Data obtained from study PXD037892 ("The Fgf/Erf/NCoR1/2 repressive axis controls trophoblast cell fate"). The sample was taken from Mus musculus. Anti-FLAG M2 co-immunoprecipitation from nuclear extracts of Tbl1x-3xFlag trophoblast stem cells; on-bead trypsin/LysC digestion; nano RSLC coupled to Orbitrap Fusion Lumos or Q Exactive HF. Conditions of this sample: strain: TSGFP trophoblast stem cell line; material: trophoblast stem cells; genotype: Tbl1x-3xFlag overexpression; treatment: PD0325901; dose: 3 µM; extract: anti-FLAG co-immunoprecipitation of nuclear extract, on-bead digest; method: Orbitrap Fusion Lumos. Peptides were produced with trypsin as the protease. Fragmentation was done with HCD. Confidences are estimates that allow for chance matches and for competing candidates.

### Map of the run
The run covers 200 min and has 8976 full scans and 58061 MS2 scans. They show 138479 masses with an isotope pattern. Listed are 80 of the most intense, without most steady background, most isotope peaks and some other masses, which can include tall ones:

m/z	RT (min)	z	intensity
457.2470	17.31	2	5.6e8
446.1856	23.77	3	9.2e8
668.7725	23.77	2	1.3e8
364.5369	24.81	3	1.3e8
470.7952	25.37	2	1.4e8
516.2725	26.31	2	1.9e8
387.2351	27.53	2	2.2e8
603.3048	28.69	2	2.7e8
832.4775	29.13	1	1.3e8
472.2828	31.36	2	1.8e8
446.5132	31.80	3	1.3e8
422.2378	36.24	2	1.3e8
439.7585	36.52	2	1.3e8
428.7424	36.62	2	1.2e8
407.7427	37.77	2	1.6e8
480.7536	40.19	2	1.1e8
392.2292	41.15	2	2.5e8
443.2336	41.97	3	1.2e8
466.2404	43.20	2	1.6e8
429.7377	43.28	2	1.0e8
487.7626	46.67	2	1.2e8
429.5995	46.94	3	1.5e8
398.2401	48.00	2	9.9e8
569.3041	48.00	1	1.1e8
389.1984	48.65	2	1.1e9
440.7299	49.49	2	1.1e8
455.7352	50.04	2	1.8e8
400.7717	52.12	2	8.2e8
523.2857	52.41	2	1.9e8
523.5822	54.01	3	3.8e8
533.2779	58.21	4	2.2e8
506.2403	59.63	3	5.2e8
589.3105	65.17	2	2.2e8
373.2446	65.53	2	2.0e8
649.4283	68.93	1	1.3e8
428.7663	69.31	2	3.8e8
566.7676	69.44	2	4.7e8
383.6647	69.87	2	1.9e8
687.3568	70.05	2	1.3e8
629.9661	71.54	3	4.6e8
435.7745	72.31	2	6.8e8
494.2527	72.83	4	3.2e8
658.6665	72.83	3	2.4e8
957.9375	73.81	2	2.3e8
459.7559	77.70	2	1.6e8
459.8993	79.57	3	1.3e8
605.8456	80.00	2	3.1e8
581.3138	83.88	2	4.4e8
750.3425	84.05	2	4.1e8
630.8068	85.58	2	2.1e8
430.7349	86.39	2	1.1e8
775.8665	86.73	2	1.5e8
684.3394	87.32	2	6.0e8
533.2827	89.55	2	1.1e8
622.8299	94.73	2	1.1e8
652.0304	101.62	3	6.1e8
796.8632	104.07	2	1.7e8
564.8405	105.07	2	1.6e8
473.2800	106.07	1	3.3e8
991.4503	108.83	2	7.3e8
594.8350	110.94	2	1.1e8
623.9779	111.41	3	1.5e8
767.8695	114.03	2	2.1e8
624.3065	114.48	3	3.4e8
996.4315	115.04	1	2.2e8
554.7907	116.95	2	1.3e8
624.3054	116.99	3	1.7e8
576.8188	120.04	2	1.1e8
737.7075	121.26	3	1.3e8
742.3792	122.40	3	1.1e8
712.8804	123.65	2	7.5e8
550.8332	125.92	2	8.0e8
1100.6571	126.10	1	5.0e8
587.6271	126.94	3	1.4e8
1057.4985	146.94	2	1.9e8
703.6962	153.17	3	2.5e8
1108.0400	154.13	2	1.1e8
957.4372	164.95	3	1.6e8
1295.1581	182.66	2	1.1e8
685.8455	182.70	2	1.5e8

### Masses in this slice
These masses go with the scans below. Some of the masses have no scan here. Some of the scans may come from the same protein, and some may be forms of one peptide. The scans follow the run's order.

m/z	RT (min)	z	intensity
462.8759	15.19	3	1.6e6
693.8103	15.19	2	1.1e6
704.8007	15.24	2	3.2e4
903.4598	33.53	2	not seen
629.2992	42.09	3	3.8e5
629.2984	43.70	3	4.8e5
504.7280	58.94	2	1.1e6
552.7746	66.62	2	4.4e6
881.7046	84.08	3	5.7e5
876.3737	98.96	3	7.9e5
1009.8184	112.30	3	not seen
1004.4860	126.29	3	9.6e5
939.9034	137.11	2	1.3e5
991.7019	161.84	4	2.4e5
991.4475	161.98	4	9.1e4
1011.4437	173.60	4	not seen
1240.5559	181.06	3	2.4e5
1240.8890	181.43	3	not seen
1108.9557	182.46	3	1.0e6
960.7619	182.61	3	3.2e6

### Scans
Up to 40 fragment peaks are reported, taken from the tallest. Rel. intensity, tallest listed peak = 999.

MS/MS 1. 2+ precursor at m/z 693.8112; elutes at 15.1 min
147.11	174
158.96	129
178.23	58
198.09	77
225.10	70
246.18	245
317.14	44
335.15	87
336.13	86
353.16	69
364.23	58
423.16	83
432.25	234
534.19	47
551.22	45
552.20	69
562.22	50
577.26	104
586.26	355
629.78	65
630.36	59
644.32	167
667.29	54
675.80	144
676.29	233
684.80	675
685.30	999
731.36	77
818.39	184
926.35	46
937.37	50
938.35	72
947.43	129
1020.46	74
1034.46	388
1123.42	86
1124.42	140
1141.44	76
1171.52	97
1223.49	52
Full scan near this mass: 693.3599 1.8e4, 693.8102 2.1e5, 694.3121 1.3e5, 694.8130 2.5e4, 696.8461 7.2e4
Assignment: QSHSESSPDGEVK
How sure: 99%
Source protein: Serine/arginine repetitive matrix protein 2 (Srrm2, Q8BTI8)
Annotation:
147.11: y1
198.09: b2-H2O
225.10: SH internal
246.18: y2
335.15: b3-H2O
336.13: b3-NH3
353.16: b3
423.16: b4-NH3
432.25: y4
551.22: b5-H2O
552.20: b5-NH3
562.22: b11-H2O 2+
577.26: y11-H2O 2+
586.26: y11 2+
629.78: y12 2+
644.32: y6
684.80: precursor-H2O 2+
685.30: precursor-NH3 2+
731.36: y7
818.39: y8
937.37: b9-H2O
938.35: b9-NH3
947.43: y9
1034.46: y10
1123.42: b11-H2O
1124.42: b11-NH3
1141.44: b11
1171.52: y11
1223.49: b12-NH3

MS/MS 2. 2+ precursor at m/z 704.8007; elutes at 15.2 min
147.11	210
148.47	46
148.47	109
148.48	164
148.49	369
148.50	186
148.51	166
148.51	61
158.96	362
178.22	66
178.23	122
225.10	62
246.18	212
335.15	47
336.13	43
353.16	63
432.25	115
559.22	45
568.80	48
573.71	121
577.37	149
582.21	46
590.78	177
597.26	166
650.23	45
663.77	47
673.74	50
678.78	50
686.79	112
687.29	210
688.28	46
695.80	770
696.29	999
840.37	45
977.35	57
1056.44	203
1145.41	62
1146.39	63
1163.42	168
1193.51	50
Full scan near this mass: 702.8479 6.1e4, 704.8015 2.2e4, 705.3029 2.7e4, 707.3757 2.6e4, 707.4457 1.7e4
Compared with scan 1, this peptide measures about 21.98 Da heavier. Shared peaks include scan 1's b3, y1, y2 and y4. Shifted by that mass, divided by the ion's charge: that scan's b11 to 1163.42, y8 to 840.37, y10 to 1056.44, y11 to 1193.51, y11 2+ to 597.26.
Assignment: QSHSESSPDGEVK with a sodium ion in place of a proton (+21.982 Da) (unlocalised)
How sure: 90%
Source protein: Serine/arginine repetitive matrix protein 2 (Srrm2, Q8BTI8)
Annotation:
147.11: y1
225.10: SH internal
246.18: y2
335.15: b3-H2O
336.13: b3-NH3
353.16: b3
432.25: y4
573.71: b11-NH3 2+
582.21: b11 2+
597.26: y11 2+
695.80: precursor-H2O 2+
696.29: precursor-NH3 2+
840.37: y8
977.35: b9
1056.44: y10
1145.41: b11-H2O
1146.39: b11-NH3
1163.42: b11
1193.51: y11

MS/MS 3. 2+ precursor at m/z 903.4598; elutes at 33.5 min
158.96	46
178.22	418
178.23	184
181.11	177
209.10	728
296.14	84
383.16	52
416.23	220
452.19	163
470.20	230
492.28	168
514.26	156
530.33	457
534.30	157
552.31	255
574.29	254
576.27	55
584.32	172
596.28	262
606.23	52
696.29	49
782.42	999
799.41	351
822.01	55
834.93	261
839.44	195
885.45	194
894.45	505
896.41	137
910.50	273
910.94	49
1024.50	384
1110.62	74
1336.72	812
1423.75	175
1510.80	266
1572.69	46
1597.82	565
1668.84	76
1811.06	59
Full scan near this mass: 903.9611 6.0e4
Assignment: HASSSPESLKPTPAPGSR
How sure: 99%
Source protein: Serine/arginine repetitive matrix protein 2 (Srrm2, Q8BTI8)
Annotation:
181.11: a2
209.10: b2
296.14: b3
383.16: b4
416.23: y4
452.19: b5-H2O
470.20: b5
584.32: y6
696.29: b7
782.42: y8
799.41: y16 2+
834.93: y17 2+
894.45: precursor-H2O 2+
896.41: b9
910.50: y9
1024.50: b10
1110.62: y11
1336.72: y13
1423.75: y14
1510.80: y15
1597.82: y16
1668.84: y17

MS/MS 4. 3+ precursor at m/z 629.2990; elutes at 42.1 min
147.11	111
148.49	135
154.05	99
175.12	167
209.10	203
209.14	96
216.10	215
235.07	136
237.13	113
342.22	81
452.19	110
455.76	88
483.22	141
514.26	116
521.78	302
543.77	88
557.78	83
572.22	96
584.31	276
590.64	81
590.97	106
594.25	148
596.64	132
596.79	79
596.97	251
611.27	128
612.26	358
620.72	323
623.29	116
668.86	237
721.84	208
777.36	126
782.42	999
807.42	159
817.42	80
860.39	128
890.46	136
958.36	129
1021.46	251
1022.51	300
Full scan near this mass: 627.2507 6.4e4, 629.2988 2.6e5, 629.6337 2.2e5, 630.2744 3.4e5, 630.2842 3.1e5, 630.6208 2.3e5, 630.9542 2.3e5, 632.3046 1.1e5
Compared with scan 3, this peptide measures about 79.97 Da heavier. Recurring here: that scan's b2, y6 and y8.
Assignment: HASSS[Phospho]PESLKPTPAPGSR
How sure: 55%
Could also be: HAS[Phospho]SSPESLKPTPAPGSR, 15%; HASS[Phospho]SPESLKPTPAPGSR, 15%
Source protein: Serine/arginine repetitive matrix protein 2 (Srrm2, Q8BTI8)
Annotation, taking the likeliest candidate:
175.12: y1
209.10: b2
452.19: b5-H3PO4
455.76: y9 2+
584.31: y6
596.64: precursor-H3PO4 3+
596.97: precursor-H3PO4 3+ M+1
623.29: precursor-H2O 3+
668.86: y13 2+
782.42: y8
958.36: b9-H2O

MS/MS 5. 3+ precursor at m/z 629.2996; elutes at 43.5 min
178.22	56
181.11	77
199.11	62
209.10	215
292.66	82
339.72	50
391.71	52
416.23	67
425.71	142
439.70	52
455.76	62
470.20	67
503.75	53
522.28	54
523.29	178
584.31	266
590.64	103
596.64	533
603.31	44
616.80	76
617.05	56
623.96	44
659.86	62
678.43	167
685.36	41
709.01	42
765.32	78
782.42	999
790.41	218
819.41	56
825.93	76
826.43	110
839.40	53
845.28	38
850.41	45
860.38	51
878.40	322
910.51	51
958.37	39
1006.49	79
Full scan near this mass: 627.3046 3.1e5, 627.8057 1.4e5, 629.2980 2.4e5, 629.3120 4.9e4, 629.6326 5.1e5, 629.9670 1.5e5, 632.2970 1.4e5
Against scan 3, the neutral mass is about 79.97 Da heavier. Shared peaks include scan 3's b2, b5, y4, y6, y8 and y9. Moved by the same mass, divided by the ion's charge: that scan's y16 2+ to 839.40.
Assignment: HASSSPES[Phospho]LKPTPAPGSR
How sure: 80%
Could also be: HASSS[Phospho]PESLKPTPAPGSR, 5%
Source protein: Serine/arginine repetitive matrix protein 2 (Srrm2, Q8BTI8)
Annotation, taking the likeliest candidate:
181.11: a2
199.11: PT internal
209.10: b2
292.66: y6 2+
391.71: y8 2+
416.23: y4
439.70: b9-H3PO4 2+
455.76: y9 2+
470.20: b5
503.75: b10-H3PO4 2+
584.31: y6
596.64: precursor-H3PO4 3+
659.86: y13-H3PO4 2+
685.36: y7
765.32: b8-H3PO4
782.42: y8
790.41: y16-H3PO4 2+
825.93: y17-H3PO4 2+
826.43: y17-H3PO4 2+ M+1
839.40: y16 2+
845.28: b8-H2O
878.40: b9-H3PO4
910.51: y9
958.37: b9-H2O
1006.49: b10-H3PO4

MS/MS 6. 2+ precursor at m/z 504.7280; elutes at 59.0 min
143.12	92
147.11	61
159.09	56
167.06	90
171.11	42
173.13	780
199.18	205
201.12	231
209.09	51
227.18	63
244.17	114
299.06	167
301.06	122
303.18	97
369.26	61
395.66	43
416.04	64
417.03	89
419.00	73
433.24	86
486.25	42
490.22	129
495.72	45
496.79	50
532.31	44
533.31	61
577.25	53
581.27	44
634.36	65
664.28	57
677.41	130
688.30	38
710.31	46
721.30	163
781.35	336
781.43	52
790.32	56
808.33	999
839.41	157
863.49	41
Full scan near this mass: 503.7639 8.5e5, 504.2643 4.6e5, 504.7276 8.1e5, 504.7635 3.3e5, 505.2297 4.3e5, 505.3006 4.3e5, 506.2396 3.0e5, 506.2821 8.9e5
Assignment: SLSGSSPC[Methylthio]PK
How sure: 99%
Source protein: Serine/arginine repetitive matrix protein 2 (Srrm2, Q8BTI8)
Annotation:
147.11: y1
173.13: a2
201.12: b2
244.17: y2
395.66: y8-H2O 2+
490.22: y4
495.72: precursor-H2O 2+
577.25: y5
664.28: y6
721.30: y7
790.32: y8-H2O
808.33: y8

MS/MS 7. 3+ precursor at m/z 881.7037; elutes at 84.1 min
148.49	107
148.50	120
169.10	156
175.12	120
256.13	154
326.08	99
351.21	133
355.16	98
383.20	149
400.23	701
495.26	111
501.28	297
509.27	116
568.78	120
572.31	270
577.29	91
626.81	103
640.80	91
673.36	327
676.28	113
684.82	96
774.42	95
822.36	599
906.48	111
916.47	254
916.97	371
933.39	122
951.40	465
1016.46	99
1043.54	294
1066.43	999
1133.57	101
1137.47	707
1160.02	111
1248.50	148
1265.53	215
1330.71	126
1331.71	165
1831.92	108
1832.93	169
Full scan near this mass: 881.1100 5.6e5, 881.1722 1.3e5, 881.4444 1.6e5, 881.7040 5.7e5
Assignment: SGT[Phospho]PPRPGSVTNM[Oxidation]QADEC[Methylthio]TATPQR
How sure: 75%
Could also be: S[Phospho]GTPPRPGSVTNM[Oxidation]QADEC[Methylthio]TATPQR, 20%
Source protein: Serine/arginine repetitive matrix protein 2 (Srrm2, Q8BTI8)
Annotation, taking the likeliest candidate:
175.12: y1
326.08: b3
351.21: PPR internal
383.20: y3-NH3
400.23: y3
501.28: y4
572.31: y5
640.80: b13-H3PO4 2+
673.36: y6
676.28: b6
822.36: y7
933.39: y8-H2O
951.40: y8
1016.46: b10
1066.43: y9
1133.57: b12-H3PO4
1137.47: y10
1248.50: y11-NH3
1265.53: y11

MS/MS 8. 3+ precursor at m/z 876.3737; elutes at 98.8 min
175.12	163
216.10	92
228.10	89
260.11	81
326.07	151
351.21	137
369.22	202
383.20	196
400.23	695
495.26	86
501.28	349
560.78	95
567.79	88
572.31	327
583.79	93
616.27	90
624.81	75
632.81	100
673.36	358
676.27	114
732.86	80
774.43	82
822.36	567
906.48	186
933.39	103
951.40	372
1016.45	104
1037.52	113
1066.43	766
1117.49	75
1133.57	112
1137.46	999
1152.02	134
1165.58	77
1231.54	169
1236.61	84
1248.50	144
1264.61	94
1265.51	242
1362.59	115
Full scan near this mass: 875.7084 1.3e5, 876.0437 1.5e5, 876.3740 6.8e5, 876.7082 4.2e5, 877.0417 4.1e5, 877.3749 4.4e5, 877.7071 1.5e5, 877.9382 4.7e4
Assignment: SGT[Phospho]PPRPGSVTNMQADEC[Methylthio]TATPQR
How sure: 85%
Could also be: S[Phospho]GTPPRPGSVTNMQADEC[Methylthio]TATPQR, 15%
Source protein: Serine/arginine repetitive matrix protein 2 (Srrm2, Q8BTI8)
Annotation, taking the likeliest candidate:
175.12: y1
216.10: TN internal
228.10: b3-H3PO4
260.11: MQ internal
326.07: b3
351.21: PPR internal
383.20: y3-NH3
400.23: y3
495.26: PRPGS internal
501.28: y4
572.31: y5
616.27: b12 2+
632.81: b13-H3PO4 2+
673.36: y6
822.36: y7
933.39: y8-H2O
951.40: y8
1016.45: b10
1066.43: y9
1133.57: b12-H3PO4
1137.46: y10
1231.54: b12
1248.50: y11-NH3
1264.61: b13-H3PO4
1362.59: b13

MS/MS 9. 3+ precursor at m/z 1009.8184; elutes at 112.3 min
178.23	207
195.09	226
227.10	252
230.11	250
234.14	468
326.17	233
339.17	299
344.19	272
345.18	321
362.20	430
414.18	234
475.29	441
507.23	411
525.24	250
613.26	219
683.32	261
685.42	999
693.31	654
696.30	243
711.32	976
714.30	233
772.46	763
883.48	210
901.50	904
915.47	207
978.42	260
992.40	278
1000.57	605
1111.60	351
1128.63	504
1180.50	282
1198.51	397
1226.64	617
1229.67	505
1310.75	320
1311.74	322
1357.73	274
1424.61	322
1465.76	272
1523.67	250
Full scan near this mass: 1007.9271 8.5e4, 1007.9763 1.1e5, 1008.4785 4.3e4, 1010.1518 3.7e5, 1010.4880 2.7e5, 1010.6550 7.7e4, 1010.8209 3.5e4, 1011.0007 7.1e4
Assignment: GHTQTWPDTSSPEVM[Oxidation]QTQVESPLLQSK
How sure: 99%
Source protein: Serine/arginine repetitive matrix protein 2 (Srrm2, Q8BTI8)
Annotation:
195.09: b2
227.10: PE internal
230.11: TQ internal
234.14: y2
326.17: PEV internal
344.19: y3-H2O
345.18: y3-NH3
362.20: y3
475.29: y4
507.23: b5-H2O
525.24: b5
683.32: a6
685.42: y6
693.31: b6-H2O
711.32: b6
772.46: y7
883.48: y8-H2O
901.50: y8
915.47: y16 2+
1000.57: y9
1111.60: y10-NH3
1128.63: y10
1180.50: b11-H2O
1198.51: b11
1229.67: y11
1357.73: y12
1424.61: b13
1523.67: b14

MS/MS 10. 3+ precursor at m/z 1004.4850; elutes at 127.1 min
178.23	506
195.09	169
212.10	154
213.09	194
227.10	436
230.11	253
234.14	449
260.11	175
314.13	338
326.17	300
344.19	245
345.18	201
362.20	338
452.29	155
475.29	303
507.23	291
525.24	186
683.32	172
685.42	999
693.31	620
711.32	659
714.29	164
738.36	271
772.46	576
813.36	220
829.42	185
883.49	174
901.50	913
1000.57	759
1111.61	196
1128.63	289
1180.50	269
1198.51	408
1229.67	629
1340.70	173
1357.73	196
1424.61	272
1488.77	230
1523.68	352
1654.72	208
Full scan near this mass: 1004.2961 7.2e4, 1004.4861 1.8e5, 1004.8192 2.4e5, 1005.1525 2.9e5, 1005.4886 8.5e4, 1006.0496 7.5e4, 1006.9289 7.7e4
Relative to scan 9, this peptide measures about 16.00 Da lighter. Shared peaks include scan 9's y4, y6, y7, y8, y9, y10, y11 and y12.
Assignment: GHTQTWPDTSSPEVMQTQVESPLLQSK
How sure: 99%
Source protein: Serine/arginine repetitive matrix protein 2 (Srrm2, Q8BTI8)
Annotation:
195.09: b2
212.10: TQ-H2O internal
213.09: PD internal
227.10: PE internal
230.11: TQ internal
234.14: y2
260.11: MQ internal
314.13: PDT internal
326.17: PEV internal
344.19: y3-H2O
345.18: y3-NH3
362.20: y3
452.29: PLLQ internal
475.29: y4
507.23: b5-H2O
525.24: b5
683.32: a6
685.42: y6
693.31: b6-H2O
711.32: b6
772.46: y7
883.49: y8-H2O
901.50: y8
1000.57: y9
1111.61: y10-NH3
1128.63: y10
1180.50: b11-H2O
1198.51: b11
1229.67: y11
1340.70: y12-NH3
1357.73: y12
1424.61: b13
1488.77: y13
1523.68: b14
1654.72: b15

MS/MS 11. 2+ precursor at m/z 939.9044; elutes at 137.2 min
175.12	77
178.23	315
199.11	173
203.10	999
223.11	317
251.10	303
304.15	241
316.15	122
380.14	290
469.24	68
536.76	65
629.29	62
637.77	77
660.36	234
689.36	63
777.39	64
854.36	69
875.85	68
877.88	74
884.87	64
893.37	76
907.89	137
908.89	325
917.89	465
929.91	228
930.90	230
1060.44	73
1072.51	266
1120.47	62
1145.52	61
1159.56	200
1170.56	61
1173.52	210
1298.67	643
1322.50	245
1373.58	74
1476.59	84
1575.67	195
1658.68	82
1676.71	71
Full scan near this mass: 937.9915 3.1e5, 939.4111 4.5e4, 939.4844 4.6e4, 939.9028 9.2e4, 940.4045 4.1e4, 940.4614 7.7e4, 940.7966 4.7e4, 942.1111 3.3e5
Assignment: DSPTGSSGSFHLC[Methylthio]PGVTPS
How sure: 90%
Source protein: Serine/arginine repetitive matrix protein 2 (Srrm2, Q8BTI8)
Annotation:
203.10: y2
304.15: y3
930.90: precursor-H2O 2+
1060.44: b11
1145.52: a12
1173.52: b12
1322.50: b13
1476.59: b15
1575.67: b16
1658.68: b17-H2O
1676.71: b17

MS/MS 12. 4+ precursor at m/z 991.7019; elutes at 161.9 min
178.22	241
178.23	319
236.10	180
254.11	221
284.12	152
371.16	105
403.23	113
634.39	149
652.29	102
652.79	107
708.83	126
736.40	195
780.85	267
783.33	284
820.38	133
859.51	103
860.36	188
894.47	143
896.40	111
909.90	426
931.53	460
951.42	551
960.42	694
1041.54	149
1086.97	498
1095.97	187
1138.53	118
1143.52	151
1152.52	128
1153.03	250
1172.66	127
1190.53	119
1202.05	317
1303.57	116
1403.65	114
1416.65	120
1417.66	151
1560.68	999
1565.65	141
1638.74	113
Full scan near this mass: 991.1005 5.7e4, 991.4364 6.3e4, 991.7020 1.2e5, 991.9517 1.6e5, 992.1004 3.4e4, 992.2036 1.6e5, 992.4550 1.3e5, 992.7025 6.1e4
Assignment: SRDSPTGSSGSFHLC[Methylthio]PGVTPSSIVPGESC[Methylthio]FSASFVQQK with an M+1 precursor
How sure: 90%
Source protein: Serine/arginine repetitive matrix protein 2 (Srrm2, Q8BTI8)
Annotation:
284.12: PGE internal
371.16: PGES internal
403.23: y3
652.29: b13 2+
652.79: b13 2+ M+1
708.83: b14 2+
736.40: y6
780.85: y14 2+
783.33: b15 2+
860.36: b17 2+
894.47: y8
909.90: b18 2+
951.42: b19-H2O 2+
960.42: b19 2+
1041.54: y9
1086.97: b22-H2O 2+
1095.97: b22 2+
1143.52: b23-H2O 2+
1152.52: b23 2+
1153.03: b23 2+ M+1
1190.53: y10
1202.05: b24 2+
1303.57: b13
1416.65: b14
1417.66: b14 M+1
1560.68: y14
1565.65: b15

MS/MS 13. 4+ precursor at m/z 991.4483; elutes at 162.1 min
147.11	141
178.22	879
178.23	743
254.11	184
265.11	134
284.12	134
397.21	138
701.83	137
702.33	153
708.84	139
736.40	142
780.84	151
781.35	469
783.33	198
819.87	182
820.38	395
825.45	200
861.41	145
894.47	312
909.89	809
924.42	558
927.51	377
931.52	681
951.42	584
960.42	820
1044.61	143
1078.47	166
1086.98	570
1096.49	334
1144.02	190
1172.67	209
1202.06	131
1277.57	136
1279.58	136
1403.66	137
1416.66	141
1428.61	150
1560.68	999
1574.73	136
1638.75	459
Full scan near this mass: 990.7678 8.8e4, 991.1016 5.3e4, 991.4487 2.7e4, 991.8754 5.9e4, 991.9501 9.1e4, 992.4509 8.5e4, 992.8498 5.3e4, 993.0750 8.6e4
Assignment: SRDSPTGSSGSFHLC[Methylthio]PGVTPSSIVPGESC[Methylthio]FSASFVQQK
How sure: 60%
Source protein: Serine/arginine repetitive matrix protein 2 (Srrm2, Q8BTI8), if the peptide is right
Annotation:
147.11: y1
284.12: PGE internal
708.84: b14 2+
736.40: y6
780.84: y14 2+
783.33: b15 2+
894.47: y8
909.89: b18 2+
951.42: b19-H2O 2+
960.42: b19 2+
1086.98: b22-H2O 2+
1144.02: b23-NH3 2+
1202.06: b24 2+
1277.57: y11
1416.66: b14
1560.68: y14

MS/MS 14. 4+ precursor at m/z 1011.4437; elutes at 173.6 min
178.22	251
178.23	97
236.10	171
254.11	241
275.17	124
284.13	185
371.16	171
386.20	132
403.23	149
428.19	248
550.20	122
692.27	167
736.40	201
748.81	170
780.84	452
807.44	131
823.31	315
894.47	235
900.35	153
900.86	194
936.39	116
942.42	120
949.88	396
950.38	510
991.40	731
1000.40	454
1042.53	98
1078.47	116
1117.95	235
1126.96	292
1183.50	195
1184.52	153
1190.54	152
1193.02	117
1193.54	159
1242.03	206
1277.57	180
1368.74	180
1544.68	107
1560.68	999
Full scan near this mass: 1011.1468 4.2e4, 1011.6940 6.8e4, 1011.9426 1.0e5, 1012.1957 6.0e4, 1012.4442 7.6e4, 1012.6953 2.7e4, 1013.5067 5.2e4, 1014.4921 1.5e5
Assignment: SRDS[Phospho]PTGSSGSFHLC[Methylthio]PGVTPSSIVPGESC[Methylthio]FSASFVQQK
How sure: 65%
Could also be: S[Phospho]RDSPTGSSGSFHLC[Methylthio]PGVTPSSIVPGESC[Methylthio]FSASFVQQK, 10%
Source protein: Serine/arginine repetitive matrix protein 2 (Srrm2, Q8BTI8), if the peptide is right
Annotation, taking the likeliest candidate:
275.17: y2
284.13: PGE internal
371.16: PGES internal
386.20: y3-NH3
403.23: y3
428.19: b4-H3PO4
550.20: b11 2+
692.27: b13 2+
736.40: y6
748.81: b14 2+
780.84: y14 2+
807.44: y7
823.31: b15 2+
894.47: y8
900.35: b17 2+
900.86: b17 2+ M+1
949.88: b18 2+
950.38: b18 2+ M+1
991.40: b19-H2O 2+
1000.40: b19 2+
1126.96: b22-H2O 2+
1183.50: b23-H2O 2+
1190.54: y10
1242.03: b24 2+
1277.57: y11
1544.68: y29 2+
1560.68: y14

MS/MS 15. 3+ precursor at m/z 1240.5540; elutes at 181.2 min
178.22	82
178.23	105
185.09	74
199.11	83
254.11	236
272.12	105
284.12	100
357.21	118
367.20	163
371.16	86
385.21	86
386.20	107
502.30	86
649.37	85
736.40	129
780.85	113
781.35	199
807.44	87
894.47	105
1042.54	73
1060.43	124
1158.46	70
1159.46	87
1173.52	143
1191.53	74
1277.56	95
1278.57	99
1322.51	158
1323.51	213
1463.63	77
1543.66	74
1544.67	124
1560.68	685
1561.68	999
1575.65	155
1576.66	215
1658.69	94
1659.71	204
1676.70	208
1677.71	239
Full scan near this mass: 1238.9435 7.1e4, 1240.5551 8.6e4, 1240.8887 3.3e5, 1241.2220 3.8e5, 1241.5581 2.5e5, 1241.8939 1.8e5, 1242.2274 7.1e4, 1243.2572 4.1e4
Against scan 11, this peptide measures about 1840.85 Da heavier. The peaks in common include that scan's b11, b12, b13, b16 and b17.
Assignment: DSPTGSSGSFHLC[Methylthio]PGVTPSSIVPGESC[Methylthio]FSASFVQQK
How sure: 90%
Source protein: Serine/arginine repetitive matrix protein 2 (Srrm2, Q8BTI8)
Annotation:
185.09: SP internal
199.11: PT internal
272.12: a3
284.12: PGE internal
371.16: PGES internal
386.20: y3-NH3
502.30: y4
649.37: y5
736.40: y6
780.85: y14 2+
781.35: y14 2+ M+1
807.44: y7
894.47: y8
1060.43: b11
1173.52: b12
1277.56: y11
1278.57: y11 M+1
1322.51: b13
1323.51: b13 M+1
1463.63: y13
1543.66: y14-NH3
1544.67: y14-NH3 M+1
1560.68: y14
1561.68: y14 M+1
1575.65: b16
1576.66: b16 M+1
1658.69: b17-H2O
1676.70: b17
1677.71: b17 M+1

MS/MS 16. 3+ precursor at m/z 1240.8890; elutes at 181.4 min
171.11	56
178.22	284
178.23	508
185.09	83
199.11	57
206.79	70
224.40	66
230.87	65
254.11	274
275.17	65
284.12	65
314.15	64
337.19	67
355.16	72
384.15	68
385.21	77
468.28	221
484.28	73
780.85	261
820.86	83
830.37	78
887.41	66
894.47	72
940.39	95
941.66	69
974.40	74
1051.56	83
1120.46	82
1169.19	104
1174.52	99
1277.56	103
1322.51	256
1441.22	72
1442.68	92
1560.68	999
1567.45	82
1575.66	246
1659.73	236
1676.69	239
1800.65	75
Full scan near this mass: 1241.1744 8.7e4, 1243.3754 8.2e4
Assignment: DSPTGSSGSFHLC[Methylthio]PGVTPSSIVPGESC[Methylthio]FSASFVQQK with an M+1 precursor
How sure: 90%
Source protein: Serine/arginine repetitive matrix protein 2 (Srrm2, Q8BTI8)
Annotation:
171.11: PT-CO internal
185.09: SP internal
199.11: PT internal
275.17: y2
284.12: PGE internal
385.21: VTPS internal
484.28: PSSIV internal
780.85: y14 2+
830.37: y15 2+
894.47: y8
974.40: b20 2+
1277.56: y11
1322.51: b13
1560.68: y14
1575.66: b16
1659.73: y15
1676.69: b17

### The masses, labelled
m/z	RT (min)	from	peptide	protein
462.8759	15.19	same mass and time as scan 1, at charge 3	QSHSESSPDGEVK	Srrm2
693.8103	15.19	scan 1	QSHSESSPDGEVK	Srrm2
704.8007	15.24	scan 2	QSHSESSPDGEVK, carrying a sodium ion in place of a proton (+21.982 Da) at an undetermined site	Srrm2
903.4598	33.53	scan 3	HASSSPESLKPTPAPGSR	Srrm2
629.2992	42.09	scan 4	HASSS[Phospho]PESLKPTPAPGSR (site uncertain)	Srrm2
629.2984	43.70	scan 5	HASSSPES[Phospho]LKPTPAPGSR (site uncertain)	Srrm2
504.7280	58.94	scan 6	SLSGSSPC[Methylthio]PK	Srrm2
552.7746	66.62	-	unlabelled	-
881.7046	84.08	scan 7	SGT[Phospho]PPRPGSVTNM[Oxidation]QADEC[Methylthio]TATPQR (site uncertain)	Srrm2
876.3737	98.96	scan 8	SGT[Phospho]PPRPGSVTNMQADEC[Methylthio]TATPQR (site uncertain)	Srrm2
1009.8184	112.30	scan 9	GHTQTWPDTSSPEVM[Oxidation]QTQVESPLLQSK	Srrm2
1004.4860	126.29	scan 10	GHTQTWPDTSSPEVMQTQVESPLLQSK	Srrm2
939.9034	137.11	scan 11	DSPTGSSGSFHLC[Methylthio]PGVTPS	Srrm2
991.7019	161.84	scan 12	SRDSPTGSSGSFHLC[Methylthio]PGVTPSSIVPGESC[Methylthio]FSASFVQQK with an M+1 precursor	Srrm2
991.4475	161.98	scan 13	SRDSPTGSSGSFHLC[Methylthio]PGVTPSSIVPGESC[Methylthio]FSASFVQQK (uncertain)	Srrm2, if the peptide is right
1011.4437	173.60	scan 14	SRDS[Phospho]PTGSSGSFHLC[Methylthio]PGVTPSSIVPGESC[Methylthio]FSASFVQQK (uncertain)	Srrm2, if the peptide is right
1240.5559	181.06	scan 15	DSPTGSSGSFHLC[Methylthio]PGVTPSSIVPGESC[Methylthio]FSASFVQQK	Srrm2
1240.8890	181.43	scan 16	DSPTGSSGSFHLC[Methylthio]PGVTPSSIVPGESC[Methylthio]FSASFVQQK with an M+1 precursor	Srrm2
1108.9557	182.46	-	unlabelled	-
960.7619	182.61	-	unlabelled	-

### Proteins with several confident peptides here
- Scans 1, 2, 3, 4, 5, 6, 7, 8, 9, 10, 11, 12, 15 and 16: 8 peptides of Serine/arginine repetitive matrix protein 2 (Srrm2, Q8BTI8). These scans cover residues 431-448, 773-782, 821-857 and 990-1054 of its 2703 residues. Scans 13 and 14 may belong here too.